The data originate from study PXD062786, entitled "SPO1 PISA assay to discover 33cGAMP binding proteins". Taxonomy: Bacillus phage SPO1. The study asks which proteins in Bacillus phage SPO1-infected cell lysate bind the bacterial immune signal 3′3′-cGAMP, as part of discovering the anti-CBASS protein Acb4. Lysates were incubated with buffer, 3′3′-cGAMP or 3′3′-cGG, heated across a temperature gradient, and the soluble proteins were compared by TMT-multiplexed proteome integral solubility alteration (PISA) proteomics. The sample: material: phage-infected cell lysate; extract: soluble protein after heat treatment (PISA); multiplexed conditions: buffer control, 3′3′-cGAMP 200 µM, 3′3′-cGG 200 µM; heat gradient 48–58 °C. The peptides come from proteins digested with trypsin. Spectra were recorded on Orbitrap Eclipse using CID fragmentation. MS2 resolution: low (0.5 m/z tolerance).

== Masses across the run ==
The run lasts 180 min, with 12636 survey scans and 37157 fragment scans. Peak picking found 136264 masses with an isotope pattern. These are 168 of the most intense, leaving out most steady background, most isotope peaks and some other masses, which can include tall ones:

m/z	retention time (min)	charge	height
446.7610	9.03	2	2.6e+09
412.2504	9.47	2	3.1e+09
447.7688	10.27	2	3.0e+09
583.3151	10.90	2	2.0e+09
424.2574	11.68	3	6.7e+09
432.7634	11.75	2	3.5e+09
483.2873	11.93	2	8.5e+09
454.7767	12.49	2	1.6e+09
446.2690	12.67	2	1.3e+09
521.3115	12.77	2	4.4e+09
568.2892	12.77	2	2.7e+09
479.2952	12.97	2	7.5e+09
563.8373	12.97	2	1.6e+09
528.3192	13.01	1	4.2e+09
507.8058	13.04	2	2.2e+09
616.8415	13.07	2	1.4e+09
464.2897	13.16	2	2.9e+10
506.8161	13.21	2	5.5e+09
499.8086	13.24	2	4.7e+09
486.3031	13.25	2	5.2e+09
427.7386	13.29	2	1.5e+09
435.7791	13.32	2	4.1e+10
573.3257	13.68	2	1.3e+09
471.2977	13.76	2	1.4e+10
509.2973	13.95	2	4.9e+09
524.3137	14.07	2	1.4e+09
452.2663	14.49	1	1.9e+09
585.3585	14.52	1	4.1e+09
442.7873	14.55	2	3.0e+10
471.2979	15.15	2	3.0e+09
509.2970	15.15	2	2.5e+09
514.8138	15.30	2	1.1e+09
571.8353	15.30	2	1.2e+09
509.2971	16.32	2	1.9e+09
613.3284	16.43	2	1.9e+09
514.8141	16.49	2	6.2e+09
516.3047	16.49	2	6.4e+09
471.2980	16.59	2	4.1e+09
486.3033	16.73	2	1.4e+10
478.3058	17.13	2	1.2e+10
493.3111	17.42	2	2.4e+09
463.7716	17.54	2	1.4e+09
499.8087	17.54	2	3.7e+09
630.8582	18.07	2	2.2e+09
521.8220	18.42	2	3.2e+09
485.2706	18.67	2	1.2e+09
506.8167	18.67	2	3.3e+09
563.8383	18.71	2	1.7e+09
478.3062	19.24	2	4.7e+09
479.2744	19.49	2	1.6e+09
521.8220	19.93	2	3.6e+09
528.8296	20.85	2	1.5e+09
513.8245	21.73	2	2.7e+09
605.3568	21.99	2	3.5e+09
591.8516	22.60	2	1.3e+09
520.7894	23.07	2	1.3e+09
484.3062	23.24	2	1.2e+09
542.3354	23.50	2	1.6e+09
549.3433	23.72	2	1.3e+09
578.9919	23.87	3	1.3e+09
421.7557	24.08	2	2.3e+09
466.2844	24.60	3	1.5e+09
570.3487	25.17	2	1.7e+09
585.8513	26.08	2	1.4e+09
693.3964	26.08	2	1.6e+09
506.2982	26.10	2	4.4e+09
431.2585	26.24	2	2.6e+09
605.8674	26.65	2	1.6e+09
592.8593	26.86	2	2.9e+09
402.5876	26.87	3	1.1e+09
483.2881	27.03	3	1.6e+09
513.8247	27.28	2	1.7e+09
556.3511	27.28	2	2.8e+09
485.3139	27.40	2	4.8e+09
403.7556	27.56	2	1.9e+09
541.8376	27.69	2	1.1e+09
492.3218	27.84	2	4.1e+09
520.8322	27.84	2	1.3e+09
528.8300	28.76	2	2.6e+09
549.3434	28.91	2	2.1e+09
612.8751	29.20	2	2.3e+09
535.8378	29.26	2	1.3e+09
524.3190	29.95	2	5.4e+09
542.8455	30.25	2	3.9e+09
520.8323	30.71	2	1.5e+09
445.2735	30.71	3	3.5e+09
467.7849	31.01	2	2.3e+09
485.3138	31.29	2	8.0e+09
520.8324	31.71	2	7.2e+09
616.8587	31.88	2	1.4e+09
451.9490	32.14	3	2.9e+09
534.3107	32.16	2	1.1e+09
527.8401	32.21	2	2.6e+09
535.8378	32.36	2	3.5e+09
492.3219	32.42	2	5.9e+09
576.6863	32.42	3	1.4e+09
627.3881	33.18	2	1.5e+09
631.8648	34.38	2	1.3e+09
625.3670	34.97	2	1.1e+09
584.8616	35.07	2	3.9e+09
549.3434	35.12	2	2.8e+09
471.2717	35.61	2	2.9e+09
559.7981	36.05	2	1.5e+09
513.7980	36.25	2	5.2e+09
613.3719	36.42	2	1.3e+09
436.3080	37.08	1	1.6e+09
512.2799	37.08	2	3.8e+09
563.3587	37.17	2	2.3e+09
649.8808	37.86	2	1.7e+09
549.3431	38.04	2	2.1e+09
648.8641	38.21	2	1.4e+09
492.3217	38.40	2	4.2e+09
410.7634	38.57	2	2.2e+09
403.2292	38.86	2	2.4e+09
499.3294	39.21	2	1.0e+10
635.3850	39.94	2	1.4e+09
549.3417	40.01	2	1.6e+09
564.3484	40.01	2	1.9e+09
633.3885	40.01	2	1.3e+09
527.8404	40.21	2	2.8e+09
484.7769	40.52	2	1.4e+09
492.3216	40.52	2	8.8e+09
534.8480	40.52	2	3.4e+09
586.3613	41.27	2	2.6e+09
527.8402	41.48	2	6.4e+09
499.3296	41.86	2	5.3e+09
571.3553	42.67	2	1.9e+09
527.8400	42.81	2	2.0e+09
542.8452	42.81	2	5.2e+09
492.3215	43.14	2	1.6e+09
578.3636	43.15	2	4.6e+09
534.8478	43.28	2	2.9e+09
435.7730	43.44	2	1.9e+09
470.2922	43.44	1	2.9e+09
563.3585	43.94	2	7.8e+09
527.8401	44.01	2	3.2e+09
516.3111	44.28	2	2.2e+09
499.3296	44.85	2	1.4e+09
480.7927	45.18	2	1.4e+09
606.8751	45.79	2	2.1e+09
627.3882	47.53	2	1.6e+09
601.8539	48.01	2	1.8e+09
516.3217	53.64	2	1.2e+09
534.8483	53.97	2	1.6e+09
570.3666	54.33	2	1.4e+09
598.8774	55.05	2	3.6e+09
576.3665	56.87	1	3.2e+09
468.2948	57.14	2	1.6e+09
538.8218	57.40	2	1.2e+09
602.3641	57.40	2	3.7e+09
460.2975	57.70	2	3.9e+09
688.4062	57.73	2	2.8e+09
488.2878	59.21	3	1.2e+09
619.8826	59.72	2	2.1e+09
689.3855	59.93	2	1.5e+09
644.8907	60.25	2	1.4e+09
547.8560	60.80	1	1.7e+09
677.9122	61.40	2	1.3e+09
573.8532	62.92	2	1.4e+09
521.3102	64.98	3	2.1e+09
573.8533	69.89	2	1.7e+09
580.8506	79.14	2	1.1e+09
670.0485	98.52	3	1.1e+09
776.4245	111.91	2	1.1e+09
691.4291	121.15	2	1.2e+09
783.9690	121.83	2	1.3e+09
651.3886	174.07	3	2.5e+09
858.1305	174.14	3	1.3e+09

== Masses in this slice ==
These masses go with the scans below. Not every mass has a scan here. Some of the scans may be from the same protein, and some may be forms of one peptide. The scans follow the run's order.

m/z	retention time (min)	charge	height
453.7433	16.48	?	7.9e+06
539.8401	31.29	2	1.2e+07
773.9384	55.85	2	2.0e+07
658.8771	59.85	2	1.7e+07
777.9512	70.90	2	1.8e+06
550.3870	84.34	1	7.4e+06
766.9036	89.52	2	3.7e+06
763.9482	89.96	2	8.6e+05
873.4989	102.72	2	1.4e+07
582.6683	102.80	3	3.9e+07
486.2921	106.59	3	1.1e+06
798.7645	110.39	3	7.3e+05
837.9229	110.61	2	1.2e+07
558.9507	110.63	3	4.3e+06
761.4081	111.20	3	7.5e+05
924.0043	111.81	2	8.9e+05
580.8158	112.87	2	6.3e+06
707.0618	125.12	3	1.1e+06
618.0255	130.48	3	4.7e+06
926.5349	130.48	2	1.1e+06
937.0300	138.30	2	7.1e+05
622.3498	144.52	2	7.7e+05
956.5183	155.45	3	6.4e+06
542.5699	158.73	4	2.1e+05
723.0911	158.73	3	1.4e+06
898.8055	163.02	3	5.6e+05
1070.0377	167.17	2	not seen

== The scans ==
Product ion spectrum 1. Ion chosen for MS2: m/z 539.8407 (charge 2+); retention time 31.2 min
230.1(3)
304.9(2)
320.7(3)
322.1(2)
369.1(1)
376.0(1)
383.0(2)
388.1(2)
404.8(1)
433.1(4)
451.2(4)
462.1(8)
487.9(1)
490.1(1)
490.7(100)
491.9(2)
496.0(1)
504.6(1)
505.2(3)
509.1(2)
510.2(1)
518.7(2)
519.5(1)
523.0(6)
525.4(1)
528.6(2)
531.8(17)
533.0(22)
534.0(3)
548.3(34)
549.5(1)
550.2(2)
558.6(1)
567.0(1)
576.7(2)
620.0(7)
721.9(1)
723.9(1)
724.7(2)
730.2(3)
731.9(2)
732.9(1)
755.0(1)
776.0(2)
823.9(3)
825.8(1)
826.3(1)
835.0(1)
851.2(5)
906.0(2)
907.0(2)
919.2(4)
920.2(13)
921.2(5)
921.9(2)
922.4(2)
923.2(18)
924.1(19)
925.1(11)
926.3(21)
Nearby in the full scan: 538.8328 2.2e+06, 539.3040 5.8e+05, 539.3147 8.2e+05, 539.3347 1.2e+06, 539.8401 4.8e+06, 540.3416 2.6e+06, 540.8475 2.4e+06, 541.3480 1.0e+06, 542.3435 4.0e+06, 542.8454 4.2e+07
Peptide: no confident match

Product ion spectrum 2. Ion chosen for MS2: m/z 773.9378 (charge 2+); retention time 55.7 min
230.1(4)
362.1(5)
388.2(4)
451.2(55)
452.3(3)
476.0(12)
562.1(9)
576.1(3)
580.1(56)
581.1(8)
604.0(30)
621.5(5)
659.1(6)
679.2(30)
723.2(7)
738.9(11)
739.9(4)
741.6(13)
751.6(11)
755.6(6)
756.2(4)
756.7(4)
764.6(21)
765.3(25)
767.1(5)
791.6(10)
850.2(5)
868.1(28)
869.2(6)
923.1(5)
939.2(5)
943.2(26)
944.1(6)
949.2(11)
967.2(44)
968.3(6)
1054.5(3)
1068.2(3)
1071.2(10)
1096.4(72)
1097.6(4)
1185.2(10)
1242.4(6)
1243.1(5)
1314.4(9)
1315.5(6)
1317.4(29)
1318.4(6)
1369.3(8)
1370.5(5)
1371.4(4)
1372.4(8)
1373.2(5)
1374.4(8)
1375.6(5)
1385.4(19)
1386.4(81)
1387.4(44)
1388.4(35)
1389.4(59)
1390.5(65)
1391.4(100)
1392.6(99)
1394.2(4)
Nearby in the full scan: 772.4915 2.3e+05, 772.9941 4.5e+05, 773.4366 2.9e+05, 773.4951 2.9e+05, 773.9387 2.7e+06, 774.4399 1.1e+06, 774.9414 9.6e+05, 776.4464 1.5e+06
Peptide: [TMTpro]-GNQYTVEK[TMTpro]
Conf.: 0.99
Peaks accounted for:
ion	m/z
b1	362.1
y1	451.2
y1 M+1	452.3
b2	476.0
y2-H2O	562.1
a3	576.1
y2	580.1
y2 M+1	581.1
b3	604.0
y3	679.2
p-H2O^2	764.6
b4	767.1
b5-H2O	850.2
b5	868.1
b5 M+1	869.2
a6	939.2
y5	943.2
y5 M+1	944.1
b6-H2O	949.2
b6	967.2
b6 M+1	968.3
y6	1071.2
b7	1096.4
b7 M+1	1097.6
y7	1185.2

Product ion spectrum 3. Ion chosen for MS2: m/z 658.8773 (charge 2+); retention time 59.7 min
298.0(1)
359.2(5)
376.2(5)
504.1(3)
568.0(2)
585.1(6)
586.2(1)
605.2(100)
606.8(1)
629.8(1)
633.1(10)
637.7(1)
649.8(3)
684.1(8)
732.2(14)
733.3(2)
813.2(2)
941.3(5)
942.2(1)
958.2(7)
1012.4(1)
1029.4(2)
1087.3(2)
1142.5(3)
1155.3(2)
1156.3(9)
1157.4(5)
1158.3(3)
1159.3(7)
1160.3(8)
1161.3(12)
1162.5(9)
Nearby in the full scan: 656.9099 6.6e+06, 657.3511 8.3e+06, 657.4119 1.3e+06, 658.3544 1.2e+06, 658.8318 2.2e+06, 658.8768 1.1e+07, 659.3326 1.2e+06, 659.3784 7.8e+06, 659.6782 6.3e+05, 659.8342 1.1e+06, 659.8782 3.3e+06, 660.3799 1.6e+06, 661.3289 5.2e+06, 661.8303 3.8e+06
Peptide: [TMTpro]-AQEVPEAIR
Conf.: 0.99
Peaks accounted for:
ion	m/z
y3	359.2
b1	376.2
b2	504.1
y5-NH3	568.0
y5	585.1
y5 M+1	586.2
a3	605.2
b3	633.1
p-H2O^2	649.8
y6	684.1
b4	732.2
b4 M+1	733.3
y7	813.2
b6	958.2
b7	1029.4
b8	1142.5

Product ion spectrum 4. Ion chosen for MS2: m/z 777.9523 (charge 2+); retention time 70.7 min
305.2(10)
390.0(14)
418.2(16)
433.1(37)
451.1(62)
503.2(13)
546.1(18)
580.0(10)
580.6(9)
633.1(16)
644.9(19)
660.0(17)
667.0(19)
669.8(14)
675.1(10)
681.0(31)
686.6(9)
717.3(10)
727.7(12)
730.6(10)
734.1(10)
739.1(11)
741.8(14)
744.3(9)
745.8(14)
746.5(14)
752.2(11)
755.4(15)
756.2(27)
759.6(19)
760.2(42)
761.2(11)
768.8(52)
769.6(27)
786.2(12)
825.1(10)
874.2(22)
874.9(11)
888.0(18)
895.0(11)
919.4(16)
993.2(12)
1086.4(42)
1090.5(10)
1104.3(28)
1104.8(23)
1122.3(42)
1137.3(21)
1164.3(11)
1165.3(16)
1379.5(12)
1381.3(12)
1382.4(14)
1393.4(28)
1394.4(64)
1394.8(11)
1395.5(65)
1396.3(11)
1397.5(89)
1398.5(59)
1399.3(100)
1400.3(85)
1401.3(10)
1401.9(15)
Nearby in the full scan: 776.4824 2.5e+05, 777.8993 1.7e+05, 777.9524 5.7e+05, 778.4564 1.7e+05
Peptide: [TMTpro]-QLNDVTEK[TMTpro]
Conf.: 0.55
Peaks accounted for:
ion	m/z
b1	433.1
y1	451.1
b2	546.1
y2	580.0
b3	660.0
y3	681.0
p-H2O^2	768.8
b5	874.2
y5	895.0
b7-H2O	1086.4
b7	1104.3
y7	1122.3

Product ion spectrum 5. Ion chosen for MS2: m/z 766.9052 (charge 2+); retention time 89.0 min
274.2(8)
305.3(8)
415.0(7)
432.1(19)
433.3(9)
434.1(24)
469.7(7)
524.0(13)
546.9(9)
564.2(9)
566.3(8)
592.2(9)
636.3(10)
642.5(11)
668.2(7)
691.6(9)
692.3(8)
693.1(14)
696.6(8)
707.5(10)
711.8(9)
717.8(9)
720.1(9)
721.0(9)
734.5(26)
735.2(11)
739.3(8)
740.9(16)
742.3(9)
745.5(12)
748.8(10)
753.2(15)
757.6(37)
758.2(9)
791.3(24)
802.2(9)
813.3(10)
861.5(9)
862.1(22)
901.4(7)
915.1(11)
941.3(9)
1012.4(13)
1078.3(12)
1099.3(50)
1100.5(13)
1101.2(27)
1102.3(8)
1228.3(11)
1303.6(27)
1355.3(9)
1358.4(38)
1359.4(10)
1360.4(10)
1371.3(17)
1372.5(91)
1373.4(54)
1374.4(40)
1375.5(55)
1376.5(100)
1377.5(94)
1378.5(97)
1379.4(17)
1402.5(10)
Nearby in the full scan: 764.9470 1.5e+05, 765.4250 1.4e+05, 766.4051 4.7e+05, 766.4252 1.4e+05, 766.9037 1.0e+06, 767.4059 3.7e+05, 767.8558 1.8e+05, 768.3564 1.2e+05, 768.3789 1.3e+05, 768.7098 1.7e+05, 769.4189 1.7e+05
Peptide: [TMTpro]-ESAQAAFSYVR
Conf.: 0.99
Peaks accounted for:
ion	m/z
y2	274.2
b1	434.1
y4	524.0
a3	564.2
b3	592.2
a4	692.3
b4	720.1
y6	742.3
p-H2O^2	757.6
b5	791.3
y7	813.3
b6	862.1
y8	941.3
y9	1012.4
b8-H2O	1078.3
y10	1099.3
y10 M+1	1100.5
b10	1358.4
b10 M+1	1359.4

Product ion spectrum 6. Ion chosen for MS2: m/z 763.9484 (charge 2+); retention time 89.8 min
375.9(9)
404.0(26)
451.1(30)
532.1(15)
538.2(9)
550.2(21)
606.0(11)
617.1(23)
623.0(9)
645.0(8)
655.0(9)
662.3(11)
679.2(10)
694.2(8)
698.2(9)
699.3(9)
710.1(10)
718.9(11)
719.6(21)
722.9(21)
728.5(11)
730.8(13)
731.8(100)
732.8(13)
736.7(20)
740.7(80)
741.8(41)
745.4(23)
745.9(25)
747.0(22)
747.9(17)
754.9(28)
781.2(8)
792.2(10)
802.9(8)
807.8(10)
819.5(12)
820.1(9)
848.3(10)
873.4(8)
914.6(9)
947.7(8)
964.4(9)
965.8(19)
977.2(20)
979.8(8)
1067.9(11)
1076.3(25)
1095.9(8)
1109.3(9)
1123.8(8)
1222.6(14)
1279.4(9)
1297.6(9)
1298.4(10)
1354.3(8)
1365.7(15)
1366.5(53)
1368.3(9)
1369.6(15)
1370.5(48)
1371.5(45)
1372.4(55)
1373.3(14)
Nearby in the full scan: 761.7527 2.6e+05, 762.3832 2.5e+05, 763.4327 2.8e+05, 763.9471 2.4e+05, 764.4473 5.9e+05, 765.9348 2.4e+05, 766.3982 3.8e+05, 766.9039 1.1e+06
Peptide: no peptide assigned

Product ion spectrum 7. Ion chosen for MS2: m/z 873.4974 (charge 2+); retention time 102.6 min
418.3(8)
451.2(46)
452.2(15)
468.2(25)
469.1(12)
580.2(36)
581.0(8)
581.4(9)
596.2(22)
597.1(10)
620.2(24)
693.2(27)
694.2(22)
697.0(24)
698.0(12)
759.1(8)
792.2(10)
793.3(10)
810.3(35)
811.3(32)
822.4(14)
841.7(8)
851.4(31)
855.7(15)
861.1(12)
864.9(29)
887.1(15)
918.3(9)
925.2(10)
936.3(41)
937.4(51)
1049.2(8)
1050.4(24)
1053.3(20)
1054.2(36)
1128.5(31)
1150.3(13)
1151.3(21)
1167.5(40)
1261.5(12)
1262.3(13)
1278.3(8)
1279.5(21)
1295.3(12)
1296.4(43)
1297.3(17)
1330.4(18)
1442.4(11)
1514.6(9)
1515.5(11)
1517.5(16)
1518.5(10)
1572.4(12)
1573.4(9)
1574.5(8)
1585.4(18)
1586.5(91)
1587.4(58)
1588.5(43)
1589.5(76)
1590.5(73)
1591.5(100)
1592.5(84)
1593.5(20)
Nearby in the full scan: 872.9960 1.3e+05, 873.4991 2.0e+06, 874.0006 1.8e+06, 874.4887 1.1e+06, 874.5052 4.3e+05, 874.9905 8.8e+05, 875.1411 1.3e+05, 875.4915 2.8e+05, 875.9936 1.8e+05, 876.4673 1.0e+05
Peptide: [TMTpro]-YQTLGGEIEK[TMTpro]
Conf.: 0.99
Peaks accounted for:
ion	m/z
y1	451.2
y1 M+1	452.2
b1	468.2
y2	580.2
b2	596.2
b2 M+1	597.1
y3	693.2
b4-H2O	792.2
b4-NH3	793.3
b4	810.3
y4	822.4
y6	936.3
b7	1053.3
y9-NH3	1261.5
b9-NH3	1278.3

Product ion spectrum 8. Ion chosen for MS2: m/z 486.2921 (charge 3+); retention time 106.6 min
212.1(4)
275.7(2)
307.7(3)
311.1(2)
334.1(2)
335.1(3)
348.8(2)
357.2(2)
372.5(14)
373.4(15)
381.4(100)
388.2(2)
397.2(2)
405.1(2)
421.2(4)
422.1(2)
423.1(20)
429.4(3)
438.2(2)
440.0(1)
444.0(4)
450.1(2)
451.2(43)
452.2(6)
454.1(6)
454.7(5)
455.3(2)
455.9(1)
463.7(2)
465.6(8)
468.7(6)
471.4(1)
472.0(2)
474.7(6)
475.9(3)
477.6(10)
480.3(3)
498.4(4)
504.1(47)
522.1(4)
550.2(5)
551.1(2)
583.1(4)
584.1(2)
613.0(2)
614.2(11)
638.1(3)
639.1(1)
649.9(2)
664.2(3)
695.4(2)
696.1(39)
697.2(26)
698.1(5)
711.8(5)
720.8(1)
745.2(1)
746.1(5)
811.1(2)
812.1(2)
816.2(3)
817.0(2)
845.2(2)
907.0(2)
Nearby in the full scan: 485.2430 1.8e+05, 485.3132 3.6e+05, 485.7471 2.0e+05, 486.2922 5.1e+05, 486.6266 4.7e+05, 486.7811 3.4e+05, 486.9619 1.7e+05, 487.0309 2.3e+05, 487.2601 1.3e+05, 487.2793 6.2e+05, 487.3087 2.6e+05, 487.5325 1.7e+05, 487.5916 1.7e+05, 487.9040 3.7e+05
Peptide: [TMTpro]-DYLPNVK[TMTpro]
Conf.: 0.90
Peaks accounted for:
ion	m/z
y4-NH3^2 or y4-H2O^2	372.5
y4^2	381.4
y1	451.2
y1 M+1	452.2
b5^2	454.1
b6^2	504.1
y2	550.2
y2 M+1	551.1
b2	583.1
b2 M+1	584.1
y3	664.2
b3	696.1

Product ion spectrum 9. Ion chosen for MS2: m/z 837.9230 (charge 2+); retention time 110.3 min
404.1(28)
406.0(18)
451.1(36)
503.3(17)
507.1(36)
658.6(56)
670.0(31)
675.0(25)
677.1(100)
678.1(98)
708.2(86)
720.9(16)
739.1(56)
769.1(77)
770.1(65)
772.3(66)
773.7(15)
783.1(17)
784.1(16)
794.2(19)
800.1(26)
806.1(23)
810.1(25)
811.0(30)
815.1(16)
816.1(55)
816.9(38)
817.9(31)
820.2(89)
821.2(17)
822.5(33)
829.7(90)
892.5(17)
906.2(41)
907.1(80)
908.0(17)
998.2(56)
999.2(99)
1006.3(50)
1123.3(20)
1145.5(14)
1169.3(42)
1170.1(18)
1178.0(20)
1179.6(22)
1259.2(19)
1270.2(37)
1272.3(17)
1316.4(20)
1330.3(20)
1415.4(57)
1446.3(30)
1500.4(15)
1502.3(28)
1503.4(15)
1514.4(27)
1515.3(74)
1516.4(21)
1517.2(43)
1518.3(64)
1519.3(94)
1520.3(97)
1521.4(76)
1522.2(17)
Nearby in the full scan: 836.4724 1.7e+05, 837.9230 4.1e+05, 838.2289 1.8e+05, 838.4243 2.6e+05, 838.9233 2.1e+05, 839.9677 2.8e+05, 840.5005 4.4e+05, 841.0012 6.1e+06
Peptide: [TMTpro]-TFTDNDFLAGNR
Conf.: 0.90
Peaks accounted for:
ion	m/z
b1	406.0
y6	677.1
b4	769.1
y8	906.2
b6	998.2
b7	1145.5
b11	1500.4

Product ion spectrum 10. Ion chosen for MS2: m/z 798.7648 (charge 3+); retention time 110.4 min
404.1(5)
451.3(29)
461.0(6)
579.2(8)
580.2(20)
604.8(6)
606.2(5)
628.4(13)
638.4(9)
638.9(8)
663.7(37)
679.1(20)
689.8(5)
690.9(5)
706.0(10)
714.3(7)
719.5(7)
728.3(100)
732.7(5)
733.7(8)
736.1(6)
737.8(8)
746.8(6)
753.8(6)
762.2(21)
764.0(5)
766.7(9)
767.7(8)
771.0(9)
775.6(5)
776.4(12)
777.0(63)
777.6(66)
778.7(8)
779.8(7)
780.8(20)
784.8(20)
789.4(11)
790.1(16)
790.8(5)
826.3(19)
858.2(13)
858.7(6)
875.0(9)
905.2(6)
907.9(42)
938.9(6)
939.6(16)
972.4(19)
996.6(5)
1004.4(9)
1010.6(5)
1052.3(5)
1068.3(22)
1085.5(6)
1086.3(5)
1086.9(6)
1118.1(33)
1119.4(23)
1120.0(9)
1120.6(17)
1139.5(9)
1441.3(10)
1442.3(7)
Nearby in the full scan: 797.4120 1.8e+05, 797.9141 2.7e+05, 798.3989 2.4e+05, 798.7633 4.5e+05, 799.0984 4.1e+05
Peptide: [TMTpro]-VGLTDEAQHAEIM[Oxidation]VEK[TMTpro]
Conf.: 0.99
Peaks accounted for:
ion	m/z
b1	404.1
y1	451.3
b2	461.0
y2	580.2
b9^2	628.4
y8^2	638.4
b10^2	663.7
y3	679.1
b11^2	728.3
a5	762.2
b12^2	784.8
b5	790.1
y4	826.3
b13^2	858.2
b14^2	907.9
y5	939.6
b15^2	972.4
y6	1068.3
b8	1118.1
y7	1139.5

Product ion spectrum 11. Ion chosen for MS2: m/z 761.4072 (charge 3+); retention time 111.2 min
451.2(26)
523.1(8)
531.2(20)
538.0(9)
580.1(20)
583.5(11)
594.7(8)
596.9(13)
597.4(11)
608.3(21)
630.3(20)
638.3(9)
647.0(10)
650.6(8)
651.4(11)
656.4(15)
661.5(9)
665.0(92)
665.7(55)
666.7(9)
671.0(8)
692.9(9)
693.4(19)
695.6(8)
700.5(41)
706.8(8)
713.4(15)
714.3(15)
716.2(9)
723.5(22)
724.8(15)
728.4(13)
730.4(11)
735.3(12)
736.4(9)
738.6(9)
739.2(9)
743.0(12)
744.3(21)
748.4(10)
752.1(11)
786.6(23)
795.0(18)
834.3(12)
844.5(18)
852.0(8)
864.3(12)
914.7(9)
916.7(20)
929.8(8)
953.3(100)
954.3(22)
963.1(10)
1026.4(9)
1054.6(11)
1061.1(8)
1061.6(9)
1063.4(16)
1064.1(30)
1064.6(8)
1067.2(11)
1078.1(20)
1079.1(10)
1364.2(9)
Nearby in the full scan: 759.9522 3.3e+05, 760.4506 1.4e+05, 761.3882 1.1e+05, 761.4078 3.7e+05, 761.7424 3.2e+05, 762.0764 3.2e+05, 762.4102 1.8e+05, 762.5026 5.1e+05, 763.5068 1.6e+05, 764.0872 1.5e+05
Peptide: [TMTpro]-TSLEEVDHNPYLEK[TMTpro]
Conf.: 0.99
Peaks accounted for:
ion	m/z
y1	451.2
y2	580.1
b8^2	608.3
b9^2	665.0
y3	693.4
b4	735.3
b12^2	852.0
b5	864.3
b13^2	916.7
y13-H2O^2	929.8
y5	953.3
y5 M+1	954.3

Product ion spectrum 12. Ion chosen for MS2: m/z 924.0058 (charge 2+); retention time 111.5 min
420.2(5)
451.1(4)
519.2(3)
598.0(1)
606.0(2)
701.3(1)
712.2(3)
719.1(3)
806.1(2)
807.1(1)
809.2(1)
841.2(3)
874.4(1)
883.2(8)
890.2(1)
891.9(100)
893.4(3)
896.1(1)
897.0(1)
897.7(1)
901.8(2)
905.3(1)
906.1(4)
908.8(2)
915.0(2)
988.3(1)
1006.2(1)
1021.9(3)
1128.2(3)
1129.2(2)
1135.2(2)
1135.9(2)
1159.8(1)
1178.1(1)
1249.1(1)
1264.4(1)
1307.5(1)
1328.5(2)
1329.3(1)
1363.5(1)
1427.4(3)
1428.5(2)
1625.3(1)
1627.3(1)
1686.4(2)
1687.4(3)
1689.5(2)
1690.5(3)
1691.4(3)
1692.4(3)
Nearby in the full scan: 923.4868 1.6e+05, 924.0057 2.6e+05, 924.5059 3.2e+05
Peptide: [TMTpro]-DVSISSLENM[Oxidation]K[TMTpro]
Conf.: 0.99
Peaks accounted for:
ion	m/z
b1	420.2
y1	451.1
b2	519.2
y3	712.2
b4	719.1
y4	841.2
b6	893.4
y7	1128.2
y7 M+1	1129.2
y9	1328.5
y9 M+1	1329.3
y10	1427.4
y10 M+1	1428.5

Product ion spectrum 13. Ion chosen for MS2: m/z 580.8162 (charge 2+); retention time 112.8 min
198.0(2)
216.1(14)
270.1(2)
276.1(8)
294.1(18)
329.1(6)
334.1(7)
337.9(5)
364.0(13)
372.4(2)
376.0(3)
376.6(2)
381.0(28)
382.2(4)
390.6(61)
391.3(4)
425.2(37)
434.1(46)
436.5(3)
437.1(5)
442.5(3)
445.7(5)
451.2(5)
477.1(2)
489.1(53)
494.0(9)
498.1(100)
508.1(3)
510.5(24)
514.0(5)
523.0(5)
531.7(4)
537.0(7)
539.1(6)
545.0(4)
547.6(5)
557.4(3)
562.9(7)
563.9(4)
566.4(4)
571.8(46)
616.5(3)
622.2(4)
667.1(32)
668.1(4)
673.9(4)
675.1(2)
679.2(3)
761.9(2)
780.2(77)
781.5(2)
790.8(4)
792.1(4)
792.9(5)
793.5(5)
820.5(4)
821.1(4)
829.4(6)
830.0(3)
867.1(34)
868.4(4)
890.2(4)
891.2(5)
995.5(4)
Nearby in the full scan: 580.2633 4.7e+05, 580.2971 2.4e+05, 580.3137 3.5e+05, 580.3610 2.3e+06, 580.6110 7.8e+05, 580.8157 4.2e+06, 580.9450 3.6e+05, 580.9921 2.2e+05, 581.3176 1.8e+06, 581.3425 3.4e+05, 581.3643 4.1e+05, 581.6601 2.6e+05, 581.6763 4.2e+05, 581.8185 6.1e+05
Peptide: [TMTpro]-AYQISQF
Conf.: 0.99
Peaks accounted for:
ion	m/z
y2	294.1
y3-NH3	364.0
b1	376.0
y3	381.0
y3 M+1	382.2
y4-NH3	477.1
y4	494.0
b2	539.1
p-H2O^2	571.8
y5	622.2
b3	667.1
b3 M+1	668.1
b4	780.2
b5	867.1
b6	995.5

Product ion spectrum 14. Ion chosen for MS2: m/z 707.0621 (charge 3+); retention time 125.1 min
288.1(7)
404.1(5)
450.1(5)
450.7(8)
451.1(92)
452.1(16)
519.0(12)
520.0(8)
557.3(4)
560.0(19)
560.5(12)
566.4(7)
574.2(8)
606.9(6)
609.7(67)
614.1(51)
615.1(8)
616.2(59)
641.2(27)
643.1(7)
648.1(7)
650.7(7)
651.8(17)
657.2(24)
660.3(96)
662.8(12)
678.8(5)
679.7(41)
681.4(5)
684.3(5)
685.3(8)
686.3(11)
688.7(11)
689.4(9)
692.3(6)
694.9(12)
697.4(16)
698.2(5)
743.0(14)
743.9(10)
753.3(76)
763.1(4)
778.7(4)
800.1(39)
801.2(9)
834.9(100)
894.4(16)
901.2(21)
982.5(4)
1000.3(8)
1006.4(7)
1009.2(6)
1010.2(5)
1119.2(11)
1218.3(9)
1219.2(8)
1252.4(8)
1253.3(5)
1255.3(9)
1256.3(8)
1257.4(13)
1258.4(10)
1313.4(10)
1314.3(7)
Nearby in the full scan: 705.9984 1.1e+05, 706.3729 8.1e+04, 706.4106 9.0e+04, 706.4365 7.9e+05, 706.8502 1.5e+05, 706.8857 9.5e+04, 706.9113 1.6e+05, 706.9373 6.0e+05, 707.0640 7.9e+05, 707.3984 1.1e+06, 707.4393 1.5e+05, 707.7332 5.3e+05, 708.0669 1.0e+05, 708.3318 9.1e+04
Peptide: [TMTpro]-VITSDGEIVTGEYK[TMTpro]
Conf.: 0.99
Peaks accounted for:
ion	m/z
b1	404.1
y1	451.1
y1 M+1	452.1
y7^2	557.3
b8^2	560.0
b9^2	609.7
y2	614.1
y2 M+1	615.1
y9-H2O^2	641.2
b10^2	660.3
b11-H2O^2	679.7
b11^2	688.7
y3	743.0
b12^2	753.3
y4	800.1
y4 M+1	801.2
b13^2	834.9
y5	901.2
y6	1000.3
b7	1006.4
b8	1119.2
b9	1218.3
b9 M+1	1219.2

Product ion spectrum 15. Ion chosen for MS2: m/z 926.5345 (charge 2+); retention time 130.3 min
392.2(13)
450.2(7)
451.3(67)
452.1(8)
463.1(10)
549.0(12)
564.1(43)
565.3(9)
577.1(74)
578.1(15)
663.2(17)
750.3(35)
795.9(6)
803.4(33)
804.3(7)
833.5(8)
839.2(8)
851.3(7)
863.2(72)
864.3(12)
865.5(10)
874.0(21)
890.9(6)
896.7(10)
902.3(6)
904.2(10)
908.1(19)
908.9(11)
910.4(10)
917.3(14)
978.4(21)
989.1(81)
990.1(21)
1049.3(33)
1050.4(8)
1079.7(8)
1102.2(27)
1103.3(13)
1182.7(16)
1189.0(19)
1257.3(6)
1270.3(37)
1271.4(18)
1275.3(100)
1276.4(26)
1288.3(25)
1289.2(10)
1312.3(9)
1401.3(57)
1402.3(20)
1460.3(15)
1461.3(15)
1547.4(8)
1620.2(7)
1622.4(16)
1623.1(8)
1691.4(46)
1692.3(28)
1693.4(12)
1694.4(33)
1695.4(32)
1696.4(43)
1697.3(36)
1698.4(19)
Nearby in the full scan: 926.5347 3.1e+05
Peptide: [TMTpro]-SANPEADLSVLK[TMTpro]
Conf.: 0.99
Peaks accounted for:
ion	m/z
b1	392.2
y1	451.3
y1 M+1	452.1
b2	463.1
a3	549.0
y2	564.1
b3	577.1
b3 M+1	578.1
y3	663.2
y4	750.3
b5	803.4
b5 M+1	804.3
y5	863.2
y5 M+1	864.3
b6	874.0
p-H2O^2	917.3
y6	978.4
b7	989.1
b7 M+1	990.1
y7	1049.3
y7 M+1	1050.4
b8	1102.2
b8 M+1	1103.3
y9-H2O	1257.3
b10-H2O	1270.3
y9	1275.3
y9 M+1	1276.4
b10	1288.3
b10 M+1	1289.2
b11	1401.3
b11 M+1	1402.3

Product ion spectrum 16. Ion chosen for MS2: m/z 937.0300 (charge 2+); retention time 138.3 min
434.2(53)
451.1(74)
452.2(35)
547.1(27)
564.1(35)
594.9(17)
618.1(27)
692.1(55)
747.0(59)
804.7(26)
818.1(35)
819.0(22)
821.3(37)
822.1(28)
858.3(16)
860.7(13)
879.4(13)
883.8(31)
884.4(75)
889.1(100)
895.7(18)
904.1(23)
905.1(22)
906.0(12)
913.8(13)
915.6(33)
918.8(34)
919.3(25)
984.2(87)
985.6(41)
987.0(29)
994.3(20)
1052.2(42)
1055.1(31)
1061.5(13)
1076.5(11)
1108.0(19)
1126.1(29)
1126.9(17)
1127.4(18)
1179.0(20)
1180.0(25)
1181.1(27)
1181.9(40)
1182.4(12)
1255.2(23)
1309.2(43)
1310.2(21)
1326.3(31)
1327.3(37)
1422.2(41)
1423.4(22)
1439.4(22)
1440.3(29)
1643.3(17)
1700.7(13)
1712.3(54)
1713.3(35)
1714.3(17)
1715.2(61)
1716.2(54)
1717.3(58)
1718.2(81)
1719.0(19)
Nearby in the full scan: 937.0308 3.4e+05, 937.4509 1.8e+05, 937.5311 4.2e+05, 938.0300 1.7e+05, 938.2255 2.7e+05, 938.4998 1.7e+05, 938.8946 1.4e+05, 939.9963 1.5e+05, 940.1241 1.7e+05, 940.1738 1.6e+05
Peptide: [TMTpro]-ELAEAAYEQLK[TMTpro]
Conf.: 0.99
Peaks accounted for:
ion	m/z
b1	434.2
y1	451.1
b2	547.1
y2	564.1
b3	618.1
y3	692.1
b4	747.0
b5	818.1
b5 M+1	819.0
y4	821.3
b6	889.1
y5	984.2
b7	1052.2
y8	1255.2
b9	1309.2
b9 M+1	1310.2
y9	1326.3
b10	1422.2
b10 M+1	1423.4
y10	1439.4

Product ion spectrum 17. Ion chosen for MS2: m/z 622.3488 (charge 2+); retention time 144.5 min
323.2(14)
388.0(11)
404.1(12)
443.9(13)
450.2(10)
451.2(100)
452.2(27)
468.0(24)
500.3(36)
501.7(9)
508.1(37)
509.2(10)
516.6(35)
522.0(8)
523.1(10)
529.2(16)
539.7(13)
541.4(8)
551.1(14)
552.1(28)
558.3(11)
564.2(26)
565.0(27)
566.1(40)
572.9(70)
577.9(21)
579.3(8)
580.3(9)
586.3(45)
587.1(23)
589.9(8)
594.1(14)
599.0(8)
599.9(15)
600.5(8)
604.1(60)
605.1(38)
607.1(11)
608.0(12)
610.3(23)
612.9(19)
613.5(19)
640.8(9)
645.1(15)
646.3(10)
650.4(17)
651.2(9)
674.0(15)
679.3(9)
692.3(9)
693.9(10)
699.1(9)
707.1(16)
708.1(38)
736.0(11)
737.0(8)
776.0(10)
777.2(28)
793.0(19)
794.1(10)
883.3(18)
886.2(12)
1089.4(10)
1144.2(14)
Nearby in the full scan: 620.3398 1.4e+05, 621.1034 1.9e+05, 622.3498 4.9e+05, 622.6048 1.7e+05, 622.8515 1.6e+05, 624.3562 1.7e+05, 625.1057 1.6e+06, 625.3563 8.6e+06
Peptide: unidentified

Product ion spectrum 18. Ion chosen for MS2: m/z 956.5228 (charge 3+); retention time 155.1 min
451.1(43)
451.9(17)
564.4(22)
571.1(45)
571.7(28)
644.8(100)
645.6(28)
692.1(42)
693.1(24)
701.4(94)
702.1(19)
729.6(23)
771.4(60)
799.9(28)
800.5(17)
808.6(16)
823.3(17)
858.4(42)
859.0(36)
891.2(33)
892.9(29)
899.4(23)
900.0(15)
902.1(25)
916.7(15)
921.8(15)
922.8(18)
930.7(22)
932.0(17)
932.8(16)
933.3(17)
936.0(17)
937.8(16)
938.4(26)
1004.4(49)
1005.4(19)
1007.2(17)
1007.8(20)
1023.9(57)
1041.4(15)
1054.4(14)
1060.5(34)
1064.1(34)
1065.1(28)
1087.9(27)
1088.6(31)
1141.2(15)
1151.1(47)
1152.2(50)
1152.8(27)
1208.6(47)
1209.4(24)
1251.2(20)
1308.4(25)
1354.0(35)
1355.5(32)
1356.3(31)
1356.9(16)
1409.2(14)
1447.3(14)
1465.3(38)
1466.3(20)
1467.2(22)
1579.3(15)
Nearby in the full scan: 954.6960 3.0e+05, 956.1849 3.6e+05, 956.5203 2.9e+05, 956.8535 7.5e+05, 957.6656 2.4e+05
Peptide: [TMTpro]-ELAESGIHFIGTGVSGGEEGALK[TMTpro] with an M+1 precursor
Conf.: 0.99
Peaks accounted for:
ion	m/z
y1	451.1
y1 M+1	451.9
y2	564.4
b8^2	571.1
b9^2	644.8
y4	692.1
y4 M+1	693.1
b10^2	701.4
b11^2	729.6
b12-H2O^2	771.4
b13-H2O^2	799.9
b13^2	808.6
b14^2	858.4
b6	891.2
b15-H2O^2	892.9
b15^2	902.1
y16-H2O^2	922.8
b16^2	930.7
y16^2	932.0
y6-NH3	933.3
b7	1004.4
b7 M+1	1005.4
y7	1007.2
b18^2	1023.9
y19^2	1060.5
y8	1064.1
y8 M+1	1065.1
b19^2	1087.9
b8	1141.2
b21^2	1152.2
b22^2	1208.6
y13	1465.3
y13 M+1	1466.3

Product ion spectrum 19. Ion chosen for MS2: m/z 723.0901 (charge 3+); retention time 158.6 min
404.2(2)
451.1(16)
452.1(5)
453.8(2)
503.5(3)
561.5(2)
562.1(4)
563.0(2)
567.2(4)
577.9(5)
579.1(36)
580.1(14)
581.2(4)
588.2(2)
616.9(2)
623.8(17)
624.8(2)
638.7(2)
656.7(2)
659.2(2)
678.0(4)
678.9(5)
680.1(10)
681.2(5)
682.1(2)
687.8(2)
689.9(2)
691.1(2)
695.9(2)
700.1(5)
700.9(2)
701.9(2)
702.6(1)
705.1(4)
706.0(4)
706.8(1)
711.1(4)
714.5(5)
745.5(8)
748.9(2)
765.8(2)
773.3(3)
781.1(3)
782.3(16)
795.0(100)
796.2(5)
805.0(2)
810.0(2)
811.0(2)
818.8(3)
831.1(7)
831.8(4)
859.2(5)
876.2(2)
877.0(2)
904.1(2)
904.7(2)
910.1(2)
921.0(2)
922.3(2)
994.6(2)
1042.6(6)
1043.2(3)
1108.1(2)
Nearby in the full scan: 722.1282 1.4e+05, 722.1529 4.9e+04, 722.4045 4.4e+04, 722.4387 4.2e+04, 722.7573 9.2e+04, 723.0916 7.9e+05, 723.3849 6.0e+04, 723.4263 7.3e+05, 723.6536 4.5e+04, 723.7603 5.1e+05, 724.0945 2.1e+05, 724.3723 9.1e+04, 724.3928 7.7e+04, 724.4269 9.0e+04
Peptide: [TMTpro]-LYVPVEQIDQVQK[TMTpro]
Conf.: 0.99
Peaks accounted for:
ion	m/z
y1	451.1
y1 M+1	452.1
y2-NH3	562.1
b7^2	567.2
y2	579.1
y2 M+1	580.1
b8^2	623.8
b3	680.1
b11^2	795.0

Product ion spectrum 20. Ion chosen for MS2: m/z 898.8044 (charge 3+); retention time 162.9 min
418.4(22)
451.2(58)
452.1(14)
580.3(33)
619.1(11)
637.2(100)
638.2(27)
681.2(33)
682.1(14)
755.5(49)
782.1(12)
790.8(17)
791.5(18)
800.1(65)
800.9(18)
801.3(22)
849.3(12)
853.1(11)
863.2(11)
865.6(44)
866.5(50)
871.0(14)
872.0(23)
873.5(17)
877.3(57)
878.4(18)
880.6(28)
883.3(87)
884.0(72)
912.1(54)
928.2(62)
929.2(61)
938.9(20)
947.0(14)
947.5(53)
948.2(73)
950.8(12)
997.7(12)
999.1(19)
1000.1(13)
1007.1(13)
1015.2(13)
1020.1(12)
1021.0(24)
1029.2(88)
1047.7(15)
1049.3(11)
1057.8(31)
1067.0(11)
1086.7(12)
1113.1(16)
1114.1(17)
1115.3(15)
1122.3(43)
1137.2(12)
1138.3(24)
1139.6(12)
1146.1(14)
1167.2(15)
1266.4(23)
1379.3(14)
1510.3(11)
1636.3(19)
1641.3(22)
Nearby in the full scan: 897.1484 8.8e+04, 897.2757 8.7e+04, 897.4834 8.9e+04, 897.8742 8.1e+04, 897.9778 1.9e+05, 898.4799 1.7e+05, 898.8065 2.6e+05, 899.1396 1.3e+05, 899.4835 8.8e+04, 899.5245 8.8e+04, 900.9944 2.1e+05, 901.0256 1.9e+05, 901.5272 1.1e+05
Peptide: [TMTpro]-YNVPVFIENEANAGAYGEK[TMTpro] with an M+1 precursor
Conf.: 0.85
Peaks accounted for:
ion	m/z
y1	451.2
y1 M+1	452.1
y2	580.3
y3-H2O	619.1
y3	637.2
y3 M+1	638.2
b3	681.2
b3 M+1	682.1
b10^2	755.5
b11^2	790.8
y4	800.1
b5	877.3
b5 M+1	878.4
b13^2	883.3
b14^2	912.1
y6	928.2
b15^2	947.5
y7	999.1
y7 M+1	1000.1
y16^2	1007.1
b16-H2O^2	1020.1
b16^2	1029.2
b17^2	1057.8
b18^2	1122.3
b8	1266.4

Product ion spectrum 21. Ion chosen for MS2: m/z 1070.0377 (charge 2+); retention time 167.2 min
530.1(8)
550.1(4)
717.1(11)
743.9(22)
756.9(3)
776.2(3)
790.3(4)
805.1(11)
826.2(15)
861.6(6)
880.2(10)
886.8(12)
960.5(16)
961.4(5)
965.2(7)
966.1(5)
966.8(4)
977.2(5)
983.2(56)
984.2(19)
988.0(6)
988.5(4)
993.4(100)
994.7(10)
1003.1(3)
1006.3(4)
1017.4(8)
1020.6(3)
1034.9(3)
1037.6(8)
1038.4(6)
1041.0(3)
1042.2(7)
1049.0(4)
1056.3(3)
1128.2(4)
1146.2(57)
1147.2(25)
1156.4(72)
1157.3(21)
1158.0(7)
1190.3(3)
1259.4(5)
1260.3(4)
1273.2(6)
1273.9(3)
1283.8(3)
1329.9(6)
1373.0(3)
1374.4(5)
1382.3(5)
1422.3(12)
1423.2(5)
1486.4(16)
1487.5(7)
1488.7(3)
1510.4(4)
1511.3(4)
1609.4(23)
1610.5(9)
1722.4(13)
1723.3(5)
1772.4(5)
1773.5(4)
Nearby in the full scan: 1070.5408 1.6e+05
Peptide: [TMTpro]-QGNIYIYPEQVYFNS
Conf.: 0.99
Peaks accounted for:
ion	m/z
y4	530.1
b4	717.1
y6	756.9
b5	880.2
y8	983.2
y8 M+1	984.2
b6	993.4
y9-H2O	1128.2
y9	1146.2
y9 M+1	1147.2
b7	1156.4
b7 M+1	1157.3
y10	1259.4
y10 M+1	1260.3
b9	1382.3
y11	1422.3
y11 M+1	1423.2
b10	1510.4
b10 M+1	1511.3
b11	1609.4
b11 M+1	1610.5

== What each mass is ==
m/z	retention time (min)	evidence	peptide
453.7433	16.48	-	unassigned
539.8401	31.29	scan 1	unassigned
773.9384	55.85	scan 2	[TMTpro]-GNQYTVEK[TMTpro]
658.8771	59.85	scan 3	[TMTpro]-AQEVPEAIR
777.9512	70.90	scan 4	[TMTpro]-QLNDVTEK[TMTpro] (uncertain)
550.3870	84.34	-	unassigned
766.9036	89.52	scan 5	[TMTpro]-ESAQAAFSYVR
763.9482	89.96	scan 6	unassigned
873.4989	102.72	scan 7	[TMTpro]-YQTLGGEIEK[TMTpro]
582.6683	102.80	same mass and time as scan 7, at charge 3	[TMTpro]-YQTLGGEIEK[TMTpro]
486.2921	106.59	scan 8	[TMTpro]-DYLPNVK[TMTpro]
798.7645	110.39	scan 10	[TMTpro]-VGLTDEAQHAEIM[Oxidation]VEK[TMTpro]
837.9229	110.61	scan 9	[TMTpro]-TFTDNDFLAGNR
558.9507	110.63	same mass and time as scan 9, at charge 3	[TMTpro]-TFTDNDFLAGNR
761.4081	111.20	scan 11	[TMTpro]-TSLEEVDHNPYLEK[TMTpro]
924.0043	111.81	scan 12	[TMTpro]-DVSISSLENM[Oxidation]K[TMTpro]
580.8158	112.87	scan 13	[TMTpro]-AYQISQF
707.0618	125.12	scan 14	[TMTpro]-VITSDGEIVTGEYK[TMTpro]
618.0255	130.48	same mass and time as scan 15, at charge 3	[TMTpro]-SANPEADLSVLK[TMTpro]
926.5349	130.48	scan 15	[TMTpro]-SANPEADLSVLK[TMTpro]
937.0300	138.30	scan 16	[TMTpro]-ELAEAAYEQLK[TMTpro]
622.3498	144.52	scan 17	unassigned
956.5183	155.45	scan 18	[TMTpro]-ELAESGIHFIGTGVSGGEEGALK[TMTpro] with an M+1 precursor
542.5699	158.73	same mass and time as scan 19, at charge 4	[TMTpro]-LYVPVEQIDQVQK[TMTpro]
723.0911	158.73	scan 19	[TMTpro]-LYVPVEQIDQVQK[TMTpro]
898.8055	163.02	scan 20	[TMTpro]-YNVPVFIENEANAGAYGEK[TMTpro] with an M+1 precursor
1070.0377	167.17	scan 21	[TMTpro]-QGNIYIYPEQVYFNS